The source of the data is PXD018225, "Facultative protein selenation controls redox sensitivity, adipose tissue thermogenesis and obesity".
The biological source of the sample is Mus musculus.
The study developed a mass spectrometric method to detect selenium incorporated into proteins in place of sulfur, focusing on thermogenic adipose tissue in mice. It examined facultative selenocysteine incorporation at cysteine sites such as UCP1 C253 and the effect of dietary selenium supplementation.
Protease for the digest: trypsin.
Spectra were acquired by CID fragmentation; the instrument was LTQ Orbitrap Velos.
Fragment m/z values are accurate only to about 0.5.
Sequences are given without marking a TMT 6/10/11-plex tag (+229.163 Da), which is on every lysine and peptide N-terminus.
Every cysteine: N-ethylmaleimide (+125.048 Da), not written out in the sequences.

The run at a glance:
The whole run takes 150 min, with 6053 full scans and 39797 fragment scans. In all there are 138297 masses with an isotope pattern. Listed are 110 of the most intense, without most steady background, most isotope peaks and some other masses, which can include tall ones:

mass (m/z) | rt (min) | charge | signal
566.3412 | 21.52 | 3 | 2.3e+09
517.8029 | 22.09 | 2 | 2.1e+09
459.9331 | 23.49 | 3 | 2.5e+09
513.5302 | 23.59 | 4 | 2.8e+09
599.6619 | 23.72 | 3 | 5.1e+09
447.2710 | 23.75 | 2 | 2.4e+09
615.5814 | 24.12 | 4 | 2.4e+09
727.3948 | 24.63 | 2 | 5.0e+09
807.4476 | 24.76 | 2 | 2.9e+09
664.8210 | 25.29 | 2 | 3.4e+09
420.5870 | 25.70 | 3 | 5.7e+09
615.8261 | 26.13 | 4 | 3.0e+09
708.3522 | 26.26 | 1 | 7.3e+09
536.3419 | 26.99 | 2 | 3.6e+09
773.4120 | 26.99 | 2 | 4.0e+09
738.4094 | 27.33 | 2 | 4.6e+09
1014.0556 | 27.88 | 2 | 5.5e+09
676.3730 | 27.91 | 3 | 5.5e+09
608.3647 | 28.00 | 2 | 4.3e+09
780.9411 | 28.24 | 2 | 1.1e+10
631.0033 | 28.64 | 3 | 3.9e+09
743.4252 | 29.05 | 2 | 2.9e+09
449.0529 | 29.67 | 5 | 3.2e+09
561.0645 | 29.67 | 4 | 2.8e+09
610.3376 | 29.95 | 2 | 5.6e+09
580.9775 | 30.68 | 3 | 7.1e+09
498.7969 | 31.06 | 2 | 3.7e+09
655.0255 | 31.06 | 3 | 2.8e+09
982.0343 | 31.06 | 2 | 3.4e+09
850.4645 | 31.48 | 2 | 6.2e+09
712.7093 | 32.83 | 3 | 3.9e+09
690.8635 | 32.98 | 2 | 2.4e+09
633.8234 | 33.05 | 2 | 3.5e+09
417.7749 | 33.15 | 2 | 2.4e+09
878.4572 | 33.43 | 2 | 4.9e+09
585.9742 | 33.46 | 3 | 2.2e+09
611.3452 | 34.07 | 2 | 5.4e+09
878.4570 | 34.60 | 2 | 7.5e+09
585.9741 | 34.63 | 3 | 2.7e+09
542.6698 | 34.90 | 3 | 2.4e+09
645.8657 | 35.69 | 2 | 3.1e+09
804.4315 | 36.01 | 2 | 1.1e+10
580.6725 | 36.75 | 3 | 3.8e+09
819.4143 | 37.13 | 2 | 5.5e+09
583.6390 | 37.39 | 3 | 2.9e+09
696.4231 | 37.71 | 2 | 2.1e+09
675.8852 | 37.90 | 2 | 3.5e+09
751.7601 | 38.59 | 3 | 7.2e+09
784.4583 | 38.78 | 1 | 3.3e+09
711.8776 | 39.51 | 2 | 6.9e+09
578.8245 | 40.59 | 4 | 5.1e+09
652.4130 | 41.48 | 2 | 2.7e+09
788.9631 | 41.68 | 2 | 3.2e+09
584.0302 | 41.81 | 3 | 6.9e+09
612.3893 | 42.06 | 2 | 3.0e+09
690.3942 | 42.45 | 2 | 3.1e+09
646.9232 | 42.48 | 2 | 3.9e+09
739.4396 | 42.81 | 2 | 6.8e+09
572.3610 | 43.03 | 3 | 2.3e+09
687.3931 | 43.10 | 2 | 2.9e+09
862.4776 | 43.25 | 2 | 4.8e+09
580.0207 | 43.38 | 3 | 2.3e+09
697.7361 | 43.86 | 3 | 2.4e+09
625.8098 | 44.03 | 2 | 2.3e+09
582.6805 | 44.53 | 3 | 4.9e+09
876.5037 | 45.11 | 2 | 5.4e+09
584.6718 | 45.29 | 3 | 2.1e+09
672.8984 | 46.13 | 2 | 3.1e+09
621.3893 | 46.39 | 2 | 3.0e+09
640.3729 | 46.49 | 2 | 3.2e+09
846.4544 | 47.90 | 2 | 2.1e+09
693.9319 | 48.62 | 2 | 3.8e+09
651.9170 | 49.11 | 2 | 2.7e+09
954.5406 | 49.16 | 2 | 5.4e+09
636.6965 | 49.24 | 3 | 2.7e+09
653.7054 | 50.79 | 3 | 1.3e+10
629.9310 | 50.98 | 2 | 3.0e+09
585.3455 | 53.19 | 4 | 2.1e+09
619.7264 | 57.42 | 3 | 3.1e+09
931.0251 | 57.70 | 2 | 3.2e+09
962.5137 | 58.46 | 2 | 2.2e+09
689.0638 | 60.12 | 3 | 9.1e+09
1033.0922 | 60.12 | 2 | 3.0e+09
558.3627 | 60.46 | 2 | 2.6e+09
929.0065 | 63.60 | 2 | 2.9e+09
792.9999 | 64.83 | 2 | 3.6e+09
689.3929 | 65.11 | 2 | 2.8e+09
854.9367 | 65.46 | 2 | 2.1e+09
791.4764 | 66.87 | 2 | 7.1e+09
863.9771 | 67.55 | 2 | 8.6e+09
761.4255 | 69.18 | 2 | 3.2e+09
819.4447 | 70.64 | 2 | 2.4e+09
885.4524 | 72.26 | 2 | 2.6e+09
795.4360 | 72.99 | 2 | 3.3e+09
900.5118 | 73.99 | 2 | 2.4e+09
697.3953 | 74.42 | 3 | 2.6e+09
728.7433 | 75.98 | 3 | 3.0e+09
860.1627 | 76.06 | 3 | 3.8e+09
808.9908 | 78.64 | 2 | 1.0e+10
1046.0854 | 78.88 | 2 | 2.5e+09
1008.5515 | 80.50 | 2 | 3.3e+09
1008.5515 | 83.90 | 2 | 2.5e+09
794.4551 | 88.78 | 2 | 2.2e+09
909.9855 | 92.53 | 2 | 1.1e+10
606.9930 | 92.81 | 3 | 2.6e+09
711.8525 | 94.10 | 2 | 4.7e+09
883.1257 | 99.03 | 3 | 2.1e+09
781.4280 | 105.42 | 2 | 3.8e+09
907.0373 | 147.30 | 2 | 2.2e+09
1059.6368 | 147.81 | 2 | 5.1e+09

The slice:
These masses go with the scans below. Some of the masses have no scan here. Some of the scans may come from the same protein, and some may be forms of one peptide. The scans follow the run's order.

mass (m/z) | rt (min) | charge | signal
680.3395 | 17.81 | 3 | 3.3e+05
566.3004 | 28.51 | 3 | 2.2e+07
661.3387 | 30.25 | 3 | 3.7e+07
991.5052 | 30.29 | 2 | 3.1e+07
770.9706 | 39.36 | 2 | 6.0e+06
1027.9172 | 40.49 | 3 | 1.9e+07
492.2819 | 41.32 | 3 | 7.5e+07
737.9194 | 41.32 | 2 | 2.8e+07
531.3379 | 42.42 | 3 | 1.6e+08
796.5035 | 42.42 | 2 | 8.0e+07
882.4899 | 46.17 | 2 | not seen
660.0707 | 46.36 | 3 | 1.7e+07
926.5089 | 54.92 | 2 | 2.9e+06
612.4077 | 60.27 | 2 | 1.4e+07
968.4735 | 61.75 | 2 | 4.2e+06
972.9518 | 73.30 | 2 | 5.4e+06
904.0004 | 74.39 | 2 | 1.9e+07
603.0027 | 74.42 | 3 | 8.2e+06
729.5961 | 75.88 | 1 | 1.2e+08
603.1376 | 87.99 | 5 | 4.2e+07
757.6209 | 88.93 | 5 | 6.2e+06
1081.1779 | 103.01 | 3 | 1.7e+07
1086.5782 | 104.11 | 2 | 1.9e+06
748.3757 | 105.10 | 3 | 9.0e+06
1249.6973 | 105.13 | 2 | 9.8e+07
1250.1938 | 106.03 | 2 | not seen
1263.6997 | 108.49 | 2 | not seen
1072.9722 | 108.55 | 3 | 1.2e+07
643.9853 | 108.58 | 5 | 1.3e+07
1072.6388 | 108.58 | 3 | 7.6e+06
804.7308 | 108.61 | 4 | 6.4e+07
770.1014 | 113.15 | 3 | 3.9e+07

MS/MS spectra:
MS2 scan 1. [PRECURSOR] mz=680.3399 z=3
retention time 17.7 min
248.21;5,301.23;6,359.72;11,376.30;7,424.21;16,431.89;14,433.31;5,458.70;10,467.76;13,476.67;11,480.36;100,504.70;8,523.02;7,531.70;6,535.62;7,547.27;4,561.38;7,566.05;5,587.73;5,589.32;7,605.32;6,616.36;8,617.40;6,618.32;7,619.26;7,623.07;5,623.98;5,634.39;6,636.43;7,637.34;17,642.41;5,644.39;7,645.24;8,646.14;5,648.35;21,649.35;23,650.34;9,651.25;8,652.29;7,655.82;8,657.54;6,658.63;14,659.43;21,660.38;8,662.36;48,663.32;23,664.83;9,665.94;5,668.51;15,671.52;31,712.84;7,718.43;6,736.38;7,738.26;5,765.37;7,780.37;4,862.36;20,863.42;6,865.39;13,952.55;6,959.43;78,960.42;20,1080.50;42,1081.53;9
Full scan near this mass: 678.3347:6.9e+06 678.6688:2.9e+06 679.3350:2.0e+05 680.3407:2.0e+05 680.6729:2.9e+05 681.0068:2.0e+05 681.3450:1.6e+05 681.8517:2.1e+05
Labelled peaks: 301.23 b1 | 431.89 y7^2 | 467.76 b8-H2O^2 | 476.67 b8^2 | 480.36 y8^2 | 531.70 b9-H2O^2 | 587.73 y10^2 | 589.32 b10^2 | 649.35 b5 | 650.34 b5 isotope | 718.43 b6-H2O | 736.38 b6 | 765.37 y6 | 862.36 y7 | 863.42 y7 isotope | 865.39 b7 | 952.55 b8 | 959.43 y8 | 960.42 y8 isotope | 1080.50 b9 | 1081.53 b9 isotope
Candidate: APPPGSESQPPPCHGAR
Match confidence: confident
From: Ras and Rab interactor 2 (Rin2, Q9D684)

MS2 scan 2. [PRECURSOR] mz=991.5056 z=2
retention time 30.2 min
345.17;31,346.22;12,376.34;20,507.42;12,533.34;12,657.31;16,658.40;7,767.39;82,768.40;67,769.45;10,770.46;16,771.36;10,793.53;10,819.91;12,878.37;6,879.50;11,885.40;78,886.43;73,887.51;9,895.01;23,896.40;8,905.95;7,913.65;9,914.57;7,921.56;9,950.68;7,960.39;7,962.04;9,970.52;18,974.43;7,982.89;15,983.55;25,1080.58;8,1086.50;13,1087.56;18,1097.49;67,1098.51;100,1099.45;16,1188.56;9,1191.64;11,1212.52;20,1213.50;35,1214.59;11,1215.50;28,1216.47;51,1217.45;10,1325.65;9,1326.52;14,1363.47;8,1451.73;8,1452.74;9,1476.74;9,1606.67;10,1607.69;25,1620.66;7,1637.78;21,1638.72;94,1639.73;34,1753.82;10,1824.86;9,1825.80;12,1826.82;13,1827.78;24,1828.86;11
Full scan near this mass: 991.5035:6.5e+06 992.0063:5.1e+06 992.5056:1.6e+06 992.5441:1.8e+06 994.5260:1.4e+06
Labelled peaks: 345.17 b1 | 376.34 y1 | 507.42 y2 | 657.31 b4 | 658.40 b4 isotope | 767.39 y4 | 770.46 b5 | 771.36 b5 isotope | 878.37 y5-H2O | 879.50 y5-NH3 | 885.40 b6 | 896.40 y5 | 1080.58 y7-NH3 | 1086.50 b8 | 1097.49 y7 | 1212.52 y8 | 1215.50 b9 | 1325.65 y9 | 1606.67 b12 | 1620.66 y12-NH3 | 1637.78 y12
Candidate: DPSQIDSNEPYMK
Match confidence: confident
From: Eukaryotic translation initiation factor 3 subunit I (Eif3i, Q9QZD9)

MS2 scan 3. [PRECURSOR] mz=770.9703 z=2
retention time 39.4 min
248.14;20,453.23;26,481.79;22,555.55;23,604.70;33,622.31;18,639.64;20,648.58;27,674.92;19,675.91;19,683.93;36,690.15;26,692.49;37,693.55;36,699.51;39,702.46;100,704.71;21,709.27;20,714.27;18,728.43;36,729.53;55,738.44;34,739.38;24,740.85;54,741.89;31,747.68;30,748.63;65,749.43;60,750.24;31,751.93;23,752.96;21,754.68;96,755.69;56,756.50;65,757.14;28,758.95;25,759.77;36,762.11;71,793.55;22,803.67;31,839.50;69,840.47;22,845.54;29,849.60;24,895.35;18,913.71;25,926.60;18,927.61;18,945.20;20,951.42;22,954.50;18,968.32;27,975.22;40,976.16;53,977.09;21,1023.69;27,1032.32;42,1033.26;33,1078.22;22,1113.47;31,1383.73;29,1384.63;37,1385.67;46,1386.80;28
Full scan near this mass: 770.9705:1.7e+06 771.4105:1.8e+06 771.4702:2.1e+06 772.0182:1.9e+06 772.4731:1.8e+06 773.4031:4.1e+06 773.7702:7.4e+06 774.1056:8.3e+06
Labelled peaks: 481.79 b4^2 | 555.55 b5^2 | 648.58 b7^2 | 683.93 b8^2 | 692.49 y6 | 702.46 b2 | 762.11 parent-H2O^2 | 839.50 y7 | 840.47 y7 isotope | 849.60 b3 | 954.50 y8
Candidate: KDFIFVSAR
Match confidence: confident
From: Phosphatidylinositol 3,4,5-trisphosphate 5-phosphatase 2 (Inppl1, Q6P549)

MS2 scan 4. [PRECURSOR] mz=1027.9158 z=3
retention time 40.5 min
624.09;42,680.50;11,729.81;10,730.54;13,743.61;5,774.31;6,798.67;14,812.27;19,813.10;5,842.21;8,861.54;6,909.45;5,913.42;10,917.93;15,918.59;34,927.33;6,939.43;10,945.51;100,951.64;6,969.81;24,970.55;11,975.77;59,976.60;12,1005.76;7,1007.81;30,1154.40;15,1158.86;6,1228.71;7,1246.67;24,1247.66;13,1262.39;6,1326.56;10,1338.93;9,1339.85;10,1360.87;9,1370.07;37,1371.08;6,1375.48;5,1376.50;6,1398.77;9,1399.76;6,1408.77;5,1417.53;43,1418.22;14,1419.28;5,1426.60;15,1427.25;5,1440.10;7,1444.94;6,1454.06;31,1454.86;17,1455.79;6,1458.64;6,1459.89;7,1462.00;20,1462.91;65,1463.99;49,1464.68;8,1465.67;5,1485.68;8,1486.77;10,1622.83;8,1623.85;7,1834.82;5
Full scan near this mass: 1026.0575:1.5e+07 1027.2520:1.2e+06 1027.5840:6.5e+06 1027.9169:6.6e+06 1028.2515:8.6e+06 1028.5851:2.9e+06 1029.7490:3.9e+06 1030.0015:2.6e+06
Labelled peaks: none made
Candidate: unidentified

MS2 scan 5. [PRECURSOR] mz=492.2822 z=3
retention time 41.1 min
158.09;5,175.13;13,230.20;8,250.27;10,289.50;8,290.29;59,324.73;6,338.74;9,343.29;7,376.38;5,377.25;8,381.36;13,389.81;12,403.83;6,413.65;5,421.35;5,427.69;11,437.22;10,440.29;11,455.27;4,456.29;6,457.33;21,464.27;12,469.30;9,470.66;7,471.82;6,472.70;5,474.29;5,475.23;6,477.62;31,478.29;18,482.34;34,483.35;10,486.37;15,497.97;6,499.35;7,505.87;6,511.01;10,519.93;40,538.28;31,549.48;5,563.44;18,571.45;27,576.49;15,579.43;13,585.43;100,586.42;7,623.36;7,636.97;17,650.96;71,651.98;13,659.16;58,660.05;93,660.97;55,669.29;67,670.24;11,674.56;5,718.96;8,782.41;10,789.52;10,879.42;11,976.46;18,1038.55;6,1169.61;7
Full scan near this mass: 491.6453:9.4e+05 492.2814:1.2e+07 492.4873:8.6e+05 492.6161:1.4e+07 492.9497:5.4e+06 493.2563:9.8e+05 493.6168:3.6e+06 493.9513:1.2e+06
Labelled peaks: 158.09 y1-NH3 | 175.13 y1 | 250.27 b2^2 | 343.29 b1 | 403.83 b5^2 | 437.22 y3 | 440.29 y7^2 | 469.30 b6^2 | 482.34 b2-NH3 | 483.35 b2-NH3 isotope | 486.37 parent-H2O^3 | 499.35 b2 | 511.01 b7-H2O^2 | 519.93 b7^2 | 538.28 y4 | 576.49 b8-H2O^2 | 579.43 b3-NH3 | 585.43 b8^2 | 650.96 b9^2 | 669.29 y5 | 670.24 y5 isotope | 782.41 y6 | 879.42 y7 | 976.46 y8 | 1038.55 b7 | 1169.61 b8
Candidate: LRPPIMTMMR
Match confidence: confident
From: Lanosterol 14-alpha demethylase (Cyp51a1, Q8K0C4)

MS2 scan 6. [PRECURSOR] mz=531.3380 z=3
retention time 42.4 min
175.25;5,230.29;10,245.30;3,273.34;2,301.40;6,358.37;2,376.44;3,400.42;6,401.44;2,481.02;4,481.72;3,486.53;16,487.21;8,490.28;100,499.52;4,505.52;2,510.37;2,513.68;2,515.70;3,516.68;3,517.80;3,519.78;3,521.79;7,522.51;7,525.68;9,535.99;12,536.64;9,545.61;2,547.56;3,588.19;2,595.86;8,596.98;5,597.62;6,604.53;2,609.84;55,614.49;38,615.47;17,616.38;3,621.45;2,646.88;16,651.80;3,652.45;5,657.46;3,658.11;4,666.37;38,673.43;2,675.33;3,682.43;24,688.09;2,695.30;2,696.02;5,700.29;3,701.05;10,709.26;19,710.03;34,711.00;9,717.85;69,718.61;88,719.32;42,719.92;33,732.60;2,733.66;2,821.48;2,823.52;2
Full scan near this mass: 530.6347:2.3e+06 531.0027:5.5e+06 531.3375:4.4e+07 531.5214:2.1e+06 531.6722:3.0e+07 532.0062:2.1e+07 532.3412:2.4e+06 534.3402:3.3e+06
Labelled peaks: 175.25 y1 | 273.34 a1 | 301.40 b1 | 358.37 y3-NH3 | 400.42 b2 | 401.44 b2 isotope | 486.53 b5^2 | 490.28 y6^2 | 499.52 b3 | 522.51 y4 | 525.68 parent-H2O^3 | 535.99 b6^2 | 547.56 y7^2 | 609.84 b7^2 | 614.49 b4 | 615.47 b4 isotope | 621.45 y5 | 646.88 y9^2 | 666.37 b8^2
Candidate: AVVDKVFLSR
Match confidence: confident
From: ATP-binding cassette sub-family D member 3 (Abcd3, P55096)

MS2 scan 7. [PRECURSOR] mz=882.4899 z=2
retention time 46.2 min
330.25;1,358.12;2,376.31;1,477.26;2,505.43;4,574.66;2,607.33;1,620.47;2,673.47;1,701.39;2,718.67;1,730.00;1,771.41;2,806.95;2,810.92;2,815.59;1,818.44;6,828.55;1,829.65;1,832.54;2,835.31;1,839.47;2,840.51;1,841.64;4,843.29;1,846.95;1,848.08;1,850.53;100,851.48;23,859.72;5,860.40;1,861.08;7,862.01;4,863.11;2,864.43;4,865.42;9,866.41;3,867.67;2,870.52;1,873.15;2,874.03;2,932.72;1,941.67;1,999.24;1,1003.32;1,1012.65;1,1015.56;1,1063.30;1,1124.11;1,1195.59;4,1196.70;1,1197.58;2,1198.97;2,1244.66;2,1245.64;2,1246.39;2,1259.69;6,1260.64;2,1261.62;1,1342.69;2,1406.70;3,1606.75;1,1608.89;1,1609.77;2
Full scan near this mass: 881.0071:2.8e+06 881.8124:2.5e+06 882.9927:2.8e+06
Labelled peaks: 358.12 b1 | 505.43 b2 | 1259.69 y11 | 1260.64 y11 isotope | 1406.70 y12
Candidate: QFPVM[Oxidation]TQAISQIR
Match confidence: fairly confident
From: Acyl-CoA dehydrogenase family member 10 (Acad10, Q8K370)

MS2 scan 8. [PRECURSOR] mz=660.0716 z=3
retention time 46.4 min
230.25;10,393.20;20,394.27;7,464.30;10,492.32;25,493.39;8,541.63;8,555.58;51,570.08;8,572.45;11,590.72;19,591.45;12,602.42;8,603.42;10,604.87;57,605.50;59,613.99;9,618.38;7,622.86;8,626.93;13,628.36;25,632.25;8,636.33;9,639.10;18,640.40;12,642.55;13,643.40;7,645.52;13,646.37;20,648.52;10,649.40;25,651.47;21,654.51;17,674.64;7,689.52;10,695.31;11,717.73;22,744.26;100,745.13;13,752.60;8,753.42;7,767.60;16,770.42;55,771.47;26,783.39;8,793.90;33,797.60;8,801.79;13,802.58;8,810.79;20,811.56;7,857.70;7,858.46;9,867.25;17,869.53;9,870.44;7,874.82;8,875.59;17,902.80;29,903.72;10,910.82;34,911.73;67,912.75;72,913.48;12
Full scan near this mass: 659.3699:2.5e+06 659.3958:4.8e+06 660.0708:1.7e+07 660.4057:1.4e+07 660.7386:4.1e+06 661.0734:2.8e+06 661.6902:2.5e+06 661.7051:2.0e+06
Labelled peaks: 393.20 b1 | 394.27 b1 isotope | 464.30 a2 or y11^3 | 492.32 b2 | 493.39 b2 isotope | 555.58 b5^2 | 602.42 y6 | 604.87 b6^2 | 613.99 y10^2 | 695.31 y11^2 | 717.73 b9^2 | 744.26 y12^2 | 770.42 y8 | 771.47 y8 isotope | 793.90 y13^2 | 810.79 b11^2 | 867.25 b12^2 | 869.53 y9 | 902.80 b13^2
Candidate: YVPYKVPAGVSLAR
Match confidence: confident
From: Polypeptide N-acetylgalactosaminyltransferase 10 (Galnt10, Q6P9S7)

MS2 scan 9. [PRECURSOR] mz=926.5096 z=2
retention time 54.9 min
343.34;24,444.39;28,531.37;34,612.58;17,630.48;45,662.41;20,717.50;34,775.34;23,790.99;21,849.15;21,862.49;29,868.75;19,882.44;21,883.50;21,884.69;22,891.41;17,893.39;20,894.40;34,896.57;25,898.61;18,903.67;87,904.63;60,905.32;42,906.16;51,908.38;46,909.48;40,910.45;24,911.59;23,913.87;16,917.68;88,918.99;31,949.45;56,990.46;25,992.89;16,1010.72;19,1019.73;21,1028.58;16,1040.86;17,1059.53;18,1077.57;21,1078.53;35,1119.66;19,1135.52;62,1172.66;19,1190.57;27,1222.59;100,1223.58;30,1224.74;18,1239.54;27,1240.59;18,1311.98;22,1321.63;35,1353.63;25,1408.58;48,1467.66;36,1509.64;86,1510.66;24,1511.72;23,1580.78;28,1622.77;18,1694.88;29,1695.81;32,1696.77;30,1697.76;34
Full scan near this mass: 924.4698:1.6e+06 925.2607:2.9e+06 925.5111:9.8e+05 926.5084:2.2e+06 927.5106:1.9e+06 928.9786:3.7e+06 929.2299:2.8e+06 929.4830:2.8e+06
Labelled peaks: 343.34 b1 | 444.39 b2 | 531.37 b3 | 630.48 b4 | 662.41 y5 | 717.50 b5 | 775.34 y6 | 862.49 y7 | 903.67 b7 | 904.63 b7 isotope | 917.68 parent-H2O^2 | 949.45 y8 | 990.46 b8 | 1059.53 b9-H2O | 1077.57 b9 | 1078.53 y9 | 1135.52 y10 | 1172.66 b10-H2O | 1190.57 b10 | 1222.59 y11 | 1223.58 y11 isotope | 1321.63 y12 | 1353.63 b11 | 1408.58 y13 | 1467.66 b12 | 1509.64 y14 | 1510.66 y14 isotope | 1580.78 b13
Candidate: LTSVSGESSLYNLPR
Match confidence: confident
From: GRB2-associated-binding protein 1 (Gab1, Q9QYY0)

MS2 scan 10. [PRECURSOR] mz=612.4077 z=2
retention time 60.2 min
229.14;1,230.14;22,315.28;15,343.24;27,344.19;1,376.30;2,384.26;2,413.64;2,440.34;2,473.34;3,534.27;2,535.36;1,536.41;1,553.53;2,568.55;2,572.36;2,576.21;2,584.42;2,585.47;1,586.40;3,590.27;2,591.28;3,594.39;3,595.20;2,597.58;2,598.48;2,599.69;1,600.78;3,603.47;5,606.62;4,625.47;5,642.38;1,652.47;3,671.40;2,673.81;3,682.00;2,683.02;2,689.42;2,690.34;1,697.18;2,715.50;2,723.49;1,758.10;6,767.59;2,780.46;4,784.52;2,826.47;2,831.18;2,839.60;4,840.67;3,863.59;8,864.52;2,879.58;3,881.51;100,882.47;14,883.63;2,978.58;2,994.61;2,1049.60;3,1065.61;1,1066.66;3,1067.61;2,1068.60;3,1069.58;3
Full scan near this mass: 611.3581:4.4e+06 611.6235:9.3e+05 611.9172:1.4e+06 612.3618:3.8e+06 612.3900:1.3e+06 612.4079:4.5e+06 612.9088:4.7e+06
Labelled peaks: 315.28 a1 | 343.24 b1 | 440.34 b2 | 572.36 y6 | 603.47 parent-H2O^2 | 652.47 b4 | 671.40 y7 | 723.49 b5 | 780.46 b6 | 863.59 y9-H2O | 879.58 b7 | 881.51 y9 | 882.47 y9 isotope | 978.58 b8 | 1049.60 b9
Candidate: IPIVAGVVAR
Match confidence: confident
From: Mitochondrial glutathione transporter SLC25A40 (Slc25a40, Q8BGP6)

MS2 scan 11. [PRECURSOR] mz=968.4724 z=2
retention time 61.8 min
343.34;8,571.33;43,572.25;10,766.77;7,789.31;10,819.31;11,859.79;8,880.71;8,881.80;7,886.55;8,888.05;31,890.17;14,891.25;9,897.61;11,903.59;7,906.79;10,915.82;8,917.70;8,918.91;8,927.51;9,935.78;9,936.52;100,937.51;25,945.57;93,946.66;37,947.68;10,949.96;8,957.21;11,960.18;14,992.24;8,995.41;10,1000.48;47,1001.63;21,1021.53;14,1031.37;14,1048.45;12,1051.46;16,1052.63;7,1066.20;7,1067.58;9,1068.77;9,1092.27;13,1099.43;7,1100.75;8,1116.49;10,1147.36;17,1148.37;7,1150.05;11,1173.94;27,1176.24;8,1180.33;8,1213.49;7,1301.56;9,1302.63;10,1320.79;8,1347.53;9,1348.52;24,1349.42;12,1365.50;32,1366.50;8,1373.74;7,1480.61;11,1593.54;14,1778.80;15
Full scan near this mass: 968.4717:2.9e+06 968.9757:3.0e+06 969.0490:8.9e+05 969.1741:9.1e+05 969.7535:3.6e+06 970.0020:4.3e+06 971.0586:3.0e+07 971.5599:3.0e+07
Labelled peaks: 343.34 b1 | 571.33 b3 | 572.25 b3 isotope | 789.31 y7 | 936.52 y8 | 937.51 y8 isotope | 1000.48 b7 | 1001.63 b7 isotope | 1051.46 y9 | 1052.63 y9 isotope | 1180.33 y10 | 1347.53 y12-H2O | 1348.52 y12-NH3 | 1349.42 y12-NH3 isotope | 1365.50 y12 | 1366.50 y12 isotope | 1480.61 y13 | 1593.54 y14
Candidate: ILDQGEDFPAS[Formyl]EMAR
Match confidence: leaning
From: Endoplasmic reticulum resident protein 29 (Erp29, P57759), if the peptide is right

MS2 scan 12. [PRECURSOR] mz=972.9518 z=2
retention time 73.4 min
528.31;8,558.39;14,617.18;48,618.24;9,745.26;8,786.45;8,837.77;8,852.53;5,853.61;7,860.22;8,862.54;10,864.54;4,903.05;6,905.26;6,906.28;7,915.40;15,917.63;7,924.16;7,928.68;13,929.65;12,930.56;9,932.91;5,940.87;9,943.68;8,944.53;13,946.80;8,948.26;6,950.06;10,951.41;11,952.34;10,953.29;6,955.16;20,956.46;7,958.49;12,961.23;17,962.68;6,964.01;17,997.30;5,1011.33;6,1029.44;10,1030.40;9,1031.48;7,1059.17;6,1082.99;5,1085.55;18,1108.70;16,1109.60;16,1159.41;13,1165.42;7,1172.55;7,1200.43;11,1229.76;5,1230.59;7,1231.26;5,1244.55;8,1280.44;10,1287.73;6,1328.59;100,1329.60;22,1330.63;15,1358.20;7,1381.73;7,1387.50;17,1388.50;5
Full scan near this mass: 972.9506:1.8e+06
Labelled peaks: 558.39 b3 | 617.18 y5 | 618.24 y5 isotope | 745.26 y6 | 786.45 b5 | 860.22 y7 | 915.40 b6 | 964.01 parent-H2O^2 | 1030.40 y9 | 1031.48 y9 isotope | 1085.55 b8 | 1159.41 y10 | 1172.55 a9 | 1200.43 b9 | 1328.59 b10 | 1329.60 b10 isotope | 1387.50 y12 | 1388.50 y12 isotope
Candidate: SQLPMEGLDQPSCDA
Match confidence: fairly confident
From: Serine/threonine-protein kinase MRCK beta (Cdc42bpb, Q7TT50)

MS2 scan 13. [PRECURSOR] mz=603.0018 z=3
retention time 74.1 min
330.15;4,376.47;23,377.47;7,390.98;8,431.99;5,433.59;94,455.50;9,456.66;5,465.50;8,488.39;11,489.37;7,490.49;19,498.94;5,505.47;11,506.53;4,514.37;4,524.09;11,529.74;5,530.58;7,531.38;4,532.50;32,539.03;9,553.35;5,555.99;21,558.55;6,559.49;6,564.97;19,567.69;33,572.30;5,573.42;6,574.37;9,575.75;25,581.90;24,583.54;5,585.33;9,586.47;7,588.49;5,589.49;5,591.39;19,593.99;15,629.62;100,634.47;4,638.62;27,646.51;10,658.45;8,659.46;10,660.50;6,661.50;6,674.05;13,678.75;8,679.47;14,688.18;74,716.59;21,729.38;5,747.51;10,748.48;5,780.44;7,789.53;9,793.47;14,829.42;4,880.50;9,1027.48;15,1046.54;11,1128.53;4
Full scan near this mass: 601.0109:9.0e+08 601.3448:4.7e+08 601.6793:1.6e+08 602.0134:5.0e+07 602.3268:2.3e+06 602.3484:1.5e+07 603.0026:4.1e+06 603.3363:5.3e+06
Labelled peaks: 376.47 y1 | 377.47 y1 isotope | 390.98 y5^2 | 433.59 y2 | 455.50 y6-H2O^2 | 505.47 b7-H2O^2 | 532.50 y3 | 555.99 b8-H2O^2 | 564.97 b8^2 | 629.62 b9-H2O^2 | 638.62 b9^2 | 646.51 b4 | 679.47 y4 or y10^2 | 688.18 b10^2 | 716.59 b11^2 | 780.44 y5 | 793.47 b5 | 880.50 b6 | 1027.48 b7 | 1128.53 b8
Candidate: YGPVFSFTM[Oxidation]VGK
Match confidence: confident
From: Lanosterol 14-alpha demethylase (Cyp51a1, Q8K0C4)

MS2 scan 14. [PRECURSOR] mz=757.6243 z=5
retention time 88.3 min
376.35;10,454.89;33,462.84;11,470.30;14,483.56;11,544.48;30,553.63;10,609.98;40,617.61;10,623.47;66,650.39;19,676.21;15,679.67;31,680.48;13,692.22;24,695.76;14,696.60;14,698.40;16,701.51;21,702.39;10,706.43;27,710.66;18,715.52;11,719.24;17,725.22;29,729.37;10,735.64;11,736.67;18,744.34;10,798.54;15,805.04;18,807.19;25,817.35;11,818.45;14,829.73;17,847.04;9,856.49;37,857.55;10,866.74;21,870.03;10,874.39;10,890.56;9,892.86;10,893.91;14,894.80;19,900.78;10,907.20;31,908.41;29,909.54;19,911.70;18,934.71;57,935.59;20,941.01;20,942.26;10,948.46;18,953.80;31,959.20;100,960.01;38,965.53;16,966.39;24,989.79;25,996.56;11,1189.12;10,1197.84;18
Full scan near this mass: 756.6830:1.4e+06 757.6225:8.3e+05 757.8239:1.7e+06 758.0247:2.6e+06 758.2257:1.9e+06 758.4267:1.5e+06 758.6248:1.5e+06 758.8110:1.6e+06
Labelled peaks: 454.89 y8^2 | 470.30 y4 | 609.98 b11^2 | 698.40 y6 | 798.54 b7 | 856.49 y21^3 | 890.56 y8-H2O | 934.71 b14^2 | 948.46 y23^3 or y9-NH3 | 959.20 y18^2 | 965.53 y9 | 1197.84 b19^2
Candidate: GVNIGGAGSYIYEKPQTEAPQVTGPIEVPVVR
Match confidence: fairly confident
From: Cysteine-rich protein 2 (Crip2, Q9DCT8)

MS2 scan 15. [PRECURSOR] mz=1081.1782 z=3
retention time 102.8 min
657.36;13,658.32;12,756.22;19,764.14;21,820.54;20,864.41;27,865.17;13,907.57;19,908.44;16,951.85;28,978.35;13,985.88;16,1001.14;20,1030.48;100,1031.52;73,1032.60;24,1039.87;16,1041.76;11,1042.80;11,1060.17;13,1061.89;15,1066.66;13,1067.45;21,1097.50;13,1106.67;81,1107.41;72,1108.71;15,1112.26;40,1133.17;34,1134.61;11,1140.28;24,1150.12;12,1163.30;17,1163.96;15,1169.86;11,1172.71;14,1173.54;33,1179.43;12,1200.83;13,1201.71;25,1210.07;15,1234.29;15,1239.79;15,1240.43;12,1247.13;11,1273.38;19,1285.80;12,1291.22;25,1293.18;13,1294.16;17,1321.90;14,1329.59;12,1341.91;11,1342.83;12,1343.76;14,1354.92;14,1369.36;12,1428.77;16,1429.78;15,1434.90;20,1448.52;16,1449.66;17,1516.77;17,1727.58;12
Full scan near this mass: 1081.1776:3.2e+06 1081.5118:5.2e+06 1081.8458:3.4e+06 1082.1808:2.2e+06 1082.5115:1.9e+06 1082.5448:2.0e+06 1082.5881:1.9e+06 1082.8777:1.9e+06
Labelled peaks: 657.36 b4 | 764.14 y6 | 907.57 y16^2 | 978.35 y8 | 1030.48 b7 | 1031.52 b7 isotope | 1106.67 y20^2 | 1107.41 y9-H2O | 1163.30 y21^2 | 1239.79 b21^2 | 1293.18 y23^2 | 1341.91 b10 | 1354.92 b23^2 | 1428.77 b11 | 1429.78 b11 isotope | 1449.66 y26^2
Candidate: NLEAPYIPDVSSPSDTSNFDVDDDMLR
Match confidence: fairly confident
From: Serine/threonine-protein kinase MRCK beta (Cdc42bpb, Q7TT50)

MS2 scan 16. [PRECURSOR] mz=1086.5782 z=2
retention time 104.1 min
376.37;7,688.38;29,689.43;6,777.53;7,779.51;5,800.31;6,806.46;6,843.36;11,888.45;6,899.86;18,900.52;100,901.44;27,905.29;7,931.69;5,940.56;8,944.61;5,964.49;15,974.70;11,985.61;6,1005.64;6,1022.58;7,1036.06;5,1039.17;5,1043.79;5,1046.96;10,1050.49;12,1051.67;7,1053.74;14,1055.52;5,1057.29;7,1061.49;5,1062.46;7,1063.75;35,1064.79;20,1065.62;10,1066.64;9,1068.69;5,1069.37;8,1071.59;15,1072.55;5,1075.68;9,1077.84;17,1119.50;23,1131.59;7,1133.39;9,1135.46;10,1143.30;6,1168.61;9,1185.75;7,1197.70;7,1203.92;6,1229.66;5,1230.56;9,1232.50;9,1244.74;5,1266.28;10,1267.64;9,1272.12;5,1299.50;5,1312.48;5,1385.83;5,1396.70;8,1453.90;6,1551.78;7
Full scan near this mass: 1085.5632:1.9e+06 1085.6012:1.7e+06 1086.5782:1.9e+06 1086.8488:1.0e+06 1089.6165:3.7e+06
Labelled peaks: 376.37 y1 | 777.53 y5 | 806.46 b4 | 888.45 b5-NH3 | 905.29 b5 | 940.56 y6 | 1053.74 y7 | 1077.84 parent-H2O^2 | 1119.50 b7 | 1168.61 y8 | 1232.50 b8 | 1267.64 y9 | 1453.90 y11
Candidate: FCNSVVDLYSNLSK
Match confidence: fairly confident
From: ATP-binding cassette sub-family D member 3 (Abcd3, P55096)

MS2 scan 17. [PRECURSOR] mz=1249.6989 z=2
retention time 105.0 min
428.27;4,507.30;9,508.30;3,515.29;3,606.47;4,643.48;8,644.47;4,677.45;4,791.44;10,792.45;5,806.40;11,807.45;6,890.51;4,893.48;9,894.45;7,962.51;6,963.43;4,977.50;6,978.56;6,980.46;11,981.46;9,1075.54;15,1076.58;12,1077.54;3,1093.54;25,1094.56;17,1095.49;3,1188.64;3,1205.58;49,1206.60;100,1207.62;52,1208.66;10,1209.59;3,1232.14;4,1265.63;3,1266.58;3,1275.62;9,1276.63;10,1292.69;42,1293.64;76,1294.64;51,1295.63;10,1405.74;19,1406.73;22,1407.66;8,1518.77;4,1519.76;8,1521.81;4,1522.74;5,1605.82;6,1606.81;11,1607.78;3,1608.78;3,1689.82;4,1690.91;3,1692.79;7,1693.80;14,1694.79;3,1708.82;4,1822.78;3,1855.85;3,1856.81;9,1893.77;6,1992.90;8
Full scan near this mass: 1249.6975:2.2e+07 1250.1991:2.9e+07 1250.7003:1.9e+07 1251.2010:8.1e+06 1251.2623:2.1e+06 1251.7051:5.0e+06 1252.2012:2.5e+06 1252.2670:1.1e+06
Labelled peaks: 428.27 b2 | 507.30 y2 | 508.30 y2 isotope | 515.29 b3 | 606.47 y3 | 643.48 b4 | 644.47 b4 isotope | 677.45 y4 | 791.44 y5 | 792.45 y5 isotope | 806.40 b5 | 807.45 b5 isotope | 890.51 y6 | 893.48 b6 | 962.51 b7-H2O | 977.50 y7 | 980.46 b7 | 981.46 b7 isotope | 1075.54 b8-H2O | 1093.54 b8 | 1094.56 b8 isotope | 1205.58 y9 | 1206.60 b9 | 1207.62 b9 isotope | 1265.63 a10 | 1275.62 b10-H2O or y10-NH3 | 1276.63 b10-NH3 | 1292.69 y10 | 1293.64 b10 | 1294.64 b10 isotope | 1405.74 y11 | 1518.77 y12 | 1521.81 b12 | 1605.82 y13 | 1608.78 b13 | 1689.82 b14-H2O | 1692.79 y14 | 1855.85 y15
Candidate: VVSQYSSLLSPMSVNAVMK
Match confidence: confident
From: T-complex protein 1 subunit delta (Cct4, P80315)

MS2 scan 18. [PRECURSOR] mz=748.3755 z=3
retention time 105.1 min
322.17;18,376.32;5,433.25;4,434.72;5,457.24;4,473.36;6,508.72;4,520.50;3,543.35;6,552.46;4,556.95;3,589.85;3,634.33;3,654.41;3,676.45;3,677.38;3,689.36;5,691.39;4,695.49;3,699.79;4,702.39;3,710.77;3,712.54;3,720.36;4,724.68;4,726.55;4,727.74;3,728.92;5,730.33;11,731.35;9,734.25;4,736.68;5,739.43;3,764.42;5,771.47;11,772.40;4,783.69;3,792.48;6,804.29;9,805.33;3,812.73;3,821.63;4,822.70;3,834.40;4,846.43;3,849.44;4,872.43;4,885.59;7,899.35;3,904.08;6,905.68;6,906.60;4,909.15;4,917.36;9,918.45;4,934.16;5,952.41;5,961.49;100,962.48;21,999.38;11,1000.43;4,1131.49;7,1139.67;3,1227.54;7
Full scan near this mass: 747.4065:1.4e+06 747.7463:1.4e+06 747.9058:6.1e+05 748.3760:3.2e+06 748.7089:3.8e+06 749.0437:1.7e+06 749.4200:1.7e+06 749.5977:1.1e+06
Labelled peaks: 322.17 y2 | 508.72 y8^2 | 543.35 b3 | 689.36 y5 | 720.36 b10^2 | 771.47 b4 | 772.40 b4 isotope | 804.29 y6 | 805.33 y6 isotope | 846.43 b12^2 | 899.35 y7-H2O | 904.08 b13^2 | 917.36 y7 | 918.45 y7 isotope | 961.49 b14^2 | 999.38 b6 or y8-NH3 | 1131.49 y9
Candidate: TIVCPMIDVIDHDDFR
Match confidence: confident
From: Polypeptide N-acetylgalactosaminyltransferase 10 (Galnt10, Q6P9S7)

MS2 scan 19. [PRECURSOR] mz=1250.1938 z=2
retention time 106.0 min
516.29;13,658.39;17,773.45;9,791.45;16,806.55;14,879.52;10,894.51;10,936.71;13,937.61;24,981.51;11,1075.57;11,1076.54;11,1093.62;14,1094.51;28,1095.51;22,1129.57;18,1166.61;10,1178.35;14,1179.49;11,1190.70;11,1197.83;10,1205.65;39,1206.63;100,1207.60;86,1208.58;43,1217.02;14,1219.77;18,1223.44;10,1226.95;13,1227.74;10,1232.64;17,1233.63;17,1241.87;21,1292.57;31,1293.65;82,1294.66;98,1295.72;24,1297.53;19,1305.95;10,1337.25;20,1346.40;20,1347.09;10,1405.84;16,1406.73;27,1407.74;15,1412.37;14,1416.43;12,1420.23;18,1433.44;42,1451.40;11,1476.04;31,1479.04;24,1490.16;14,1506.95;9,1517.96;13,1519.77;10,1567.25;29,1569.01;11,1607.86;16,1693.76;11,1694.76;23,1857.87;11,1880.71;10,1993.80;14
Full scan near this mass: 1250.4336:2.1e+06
Labelled peaks: none made
Candidate: not identified

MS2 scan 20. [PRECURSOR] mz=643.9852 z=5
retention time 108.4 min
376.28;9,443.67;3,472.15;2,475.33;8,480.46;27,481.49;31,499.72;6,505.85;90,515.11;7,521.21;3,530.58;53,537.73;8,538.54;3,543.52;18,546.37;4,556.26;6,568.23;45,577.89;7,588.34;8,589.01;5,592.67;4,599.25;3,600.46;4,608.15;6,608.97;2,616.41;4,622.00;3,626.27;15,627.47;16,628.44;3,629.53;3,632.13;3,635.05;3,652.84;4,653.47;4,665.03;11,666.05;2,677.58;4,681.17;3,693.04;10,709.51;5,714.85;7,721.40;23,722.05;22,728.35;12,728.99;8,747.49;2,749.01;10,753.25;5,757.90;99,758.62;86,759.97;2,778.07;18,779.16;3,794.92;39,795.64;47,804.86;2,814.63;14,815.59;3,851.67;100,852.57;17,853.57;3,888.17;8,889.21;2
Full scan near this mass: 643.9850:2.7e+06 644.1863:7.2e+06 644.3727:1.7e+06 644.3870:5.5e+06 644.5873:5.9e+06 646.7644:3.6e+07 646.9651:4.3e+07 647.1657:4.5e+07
Labelled peaks: 376.28 y1 | 480.46 y4^2 | 543.52 y10^3 | 588.34 y6^2 | 665.03 b8^2 | 721.40 b9^2 | 757.90 y9^2 | 794.92 b10^2 | 814.63 y10^2 | 851.67 b11^2
Candidate: AKAEGLWNLFLPLETDPEKK
Match confidence: confident
From: Acyl-CoA dehydrogenase family member 10 (Acad10, Q8K370)

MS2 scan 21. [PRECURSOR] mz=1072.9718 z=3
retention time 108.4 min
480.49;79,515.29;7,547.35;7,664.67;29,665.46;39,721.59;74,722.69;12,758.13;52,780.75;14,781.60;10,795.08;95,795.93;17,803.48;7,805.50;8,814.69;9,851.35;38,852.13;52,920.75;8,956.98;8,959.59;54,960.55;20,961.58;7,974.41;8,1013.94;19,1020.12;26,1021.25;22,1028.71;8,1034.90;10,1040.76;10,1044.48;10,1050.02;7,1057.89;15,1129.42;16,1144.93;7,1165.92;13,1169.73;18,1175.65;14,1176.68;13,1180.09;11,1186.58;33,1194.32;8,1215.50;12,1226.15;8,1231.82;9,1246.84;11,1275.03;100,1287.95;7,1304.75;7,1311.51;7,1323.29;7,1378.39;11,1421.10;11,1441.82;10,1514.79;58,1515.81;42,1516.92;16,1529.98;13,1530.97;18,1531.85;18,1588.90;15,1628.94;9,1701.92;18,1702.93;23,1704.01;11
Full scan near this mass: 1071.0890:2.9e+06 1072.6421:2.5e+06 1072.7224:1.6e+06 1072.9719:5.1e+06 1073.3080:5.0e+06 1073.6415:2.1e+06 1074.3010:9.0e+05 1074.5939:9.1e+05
Labelled peaks: 480.49 y4^2 | 515.29 b6^2 | 664.67 b8^2 | 721.59 b9^2 | 758.13 y9^2 | 795.08 b10^2 | 805.50 y10-H2O^2 | 814.69 y10^2 | 851.35 b11^2 | 956.98 b13^2 | 959.59 y4 | 960.55 y4 isotope | 1028.71 b6 | 1129.42 b16^2 | 1175.65 y6 | 1176.68 y6 isotope | 1180.09 y16^2 | 1304.75 y7 | 1311.51 b8-NH3 | 1421.10 b19^2 | 1441.82 b9 | 1514.79 y9 | 1515.81 y9 isotope | 1588.90 b10 | 1701.92 b11 | 1702.93 b11 isotope
Candidate: AKAEGLWNLFLPLETDPEKK isolated at M+1
Match confidence: confident
From: Acyl-CoA dehydrogenase family member 10 (Acad10, Q8K370)

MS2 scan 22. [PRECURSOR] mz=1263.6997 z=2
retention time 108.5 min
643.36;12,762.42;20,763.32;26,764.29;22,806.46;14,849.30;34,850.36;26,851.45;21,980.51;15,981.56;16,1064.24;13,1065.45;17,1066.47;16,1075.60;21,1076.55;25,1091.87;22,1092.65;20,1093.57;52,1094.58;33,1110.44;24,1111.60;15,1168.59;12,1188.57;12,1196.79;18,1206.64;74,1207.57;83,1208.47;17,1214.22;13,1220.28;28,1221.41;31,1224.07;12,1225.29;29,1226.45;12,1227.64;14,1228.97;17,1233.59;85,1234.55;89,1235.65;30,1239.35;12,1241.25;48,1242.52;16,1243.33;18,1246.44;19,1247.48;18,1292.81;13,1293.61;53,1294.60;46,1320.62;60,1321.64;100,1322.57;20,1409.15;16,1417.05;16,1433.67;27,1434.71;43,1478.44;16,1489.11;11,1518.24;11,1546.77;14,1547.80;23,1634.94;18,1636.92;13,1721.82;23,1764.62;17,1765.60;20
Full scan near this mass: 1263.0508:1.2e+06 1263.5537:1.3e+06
Labelled peaks: 643.36 b4 | 806.46 b5 | 980.51 b7 | 1075.60 b8-H2O | 1076.55 b8-NH3 | 1093.57 b8 | 1094.58 b8 isotope | 1188.57 b9-H2O | 1206.64 b9 | 1233.59 y9 | 1293.61 b10 | 1294.60 b10 isotope | 1320.62 y10 | 1433.67 y11 | 1546.77 y12 | 1636.92 b13
Candidate: VVSQYSSLLSPMS[Formyl]VNAVMK
Match confidence: doubtful
From: T-complex protein 1 subunit delta (Cct4, P80315), if the peptide is right

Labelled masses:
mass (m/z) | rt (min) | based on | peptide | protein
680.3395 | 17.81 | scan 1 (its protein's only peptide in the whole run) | APPPGSESQPPPCHGAR | Rin2 (rests on one peptide)
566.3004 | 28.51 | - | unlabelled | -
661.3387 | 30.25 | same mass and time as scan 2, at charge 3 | DPSQIDSNEPYMK | Eif3i
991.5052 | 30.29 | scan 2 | DPSQIDSNEPYMK | Eif3i
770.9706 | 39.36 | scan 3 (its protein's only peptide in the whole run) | KDFIFVSAR | Inppl1 (rests on one peptide)
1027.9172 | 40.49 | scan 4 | unlabelled | -
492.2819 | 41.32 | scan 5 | LRPPIMTMMR | Cyp51a1
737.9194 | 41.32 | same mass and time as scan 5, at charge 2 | LRPPIMTMMR | Cyp51a1
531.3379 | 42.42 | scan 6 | AVVDKVFLSR | Abcd3
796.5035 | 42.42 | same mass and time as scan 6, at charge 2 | AVVDKVFLSR | Abcd3
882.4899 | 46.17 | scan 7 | QFPVM[Oxidation]TQAISQIR | Acad10
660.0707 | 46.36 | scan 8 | YVPYKVPAGVSLAR | Galnt10
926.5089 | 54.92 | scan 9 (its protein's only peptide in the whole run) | LTSVSGESSLYNLPR | Gab1 (rests on one peptide)
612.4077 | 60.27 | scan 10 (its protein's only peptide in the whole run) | IPIVAGVVAR | Slc25a40 (rests on one peptide)
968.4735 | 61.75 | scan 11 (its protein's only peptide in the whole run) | ILDQGEDFPAS[Formyl]EMAR (uncertain) | Erp29, if the peptide is right (rests on one peptide)
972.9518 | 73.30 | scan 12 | SQLPMEGLDQPSCDA | Cdc42bpb
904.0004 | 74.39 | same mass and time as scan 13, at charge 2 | YGPVFSFTM[Oxidation]VGK | Cyp51a1
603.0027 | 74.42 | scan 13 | YGPVFSFTM[Oxidation]VGK | Cyp51a1
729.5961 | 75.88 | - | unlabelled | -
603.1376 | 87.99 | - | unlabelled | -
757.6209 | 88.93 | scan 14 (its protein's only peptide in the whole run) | GVNIGGAGSYIYEKPQTEAPQVTGPIEVPVVR | Crip2 (rests on one peptide)
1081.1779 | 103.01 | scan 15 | NLEAPYIPDVSSPSDTSNFDVDDDMLR | Cdc42bpb
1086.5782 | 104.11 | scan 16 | FCNSVVDLYSNLSK | Abcd3
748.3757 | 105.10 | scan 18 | TIVCPMIDVIDHDDFR | Galnt10
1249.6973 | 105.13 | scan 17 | VVSQYSSLLSPMSVNAVMK | Cct4
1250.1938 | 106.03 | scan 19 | unlabelled | -
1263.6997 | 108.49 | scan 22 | VVSQYSSLLSPMS[Formyl]VNAVMK (only a guess) | Cct4, if the peptide is right
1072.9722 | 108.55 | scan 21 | AKAEGLWNLFLPLETDPEKK isolated at M+1 | Acad10
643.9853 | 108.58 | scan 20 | AKAEGLWNLFLPLETDPEKK | Acad10
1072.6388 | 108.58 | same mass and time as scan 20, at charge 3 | AKAEGLWNLFLPLETDPEKK | Acad10
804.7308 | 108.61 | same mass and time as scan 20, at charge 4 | AKAEGLWNLFLPLETDPEKK | Acad10
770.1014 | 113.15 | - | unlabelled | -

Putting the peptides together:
- Scans 5 and 13: 2 peptides of Lanosterol 14-alpha demethylase (Cyp51a1, Q8K0C4). These scans cover residues 92-103 and 373-382 of its 503 residues.
- Scans 6 and 16: 2 peptides of ATP-binding cassette sub-family D member 3 (Abcd3, P55096). These scans cover residues 57-66 and 196-209 of its 659 residues.
- Scans 7, 20 and 21: 2 peptides of Acyl-CoA dehydrogenase family member 10 (Acad10, Q8K370). These scans cover residues 134-146 and 708-727 of its 1069 residues.
- Scans 8 and 18: 2 peptides of Polypeptide N-acetylgalactosaminyltransferase 10 (Galnt10, Q6P9S7). These scans cover residues 260-275 and 375-388 of its 603 residues.
- Scans 12 and 15: 2 peptides of Serine/threonine-protein kinase MRCK beta (Cdc42bpb, Q7TT50). These scans cover residues 352-378 and 1699-1713 of its 1713 residues.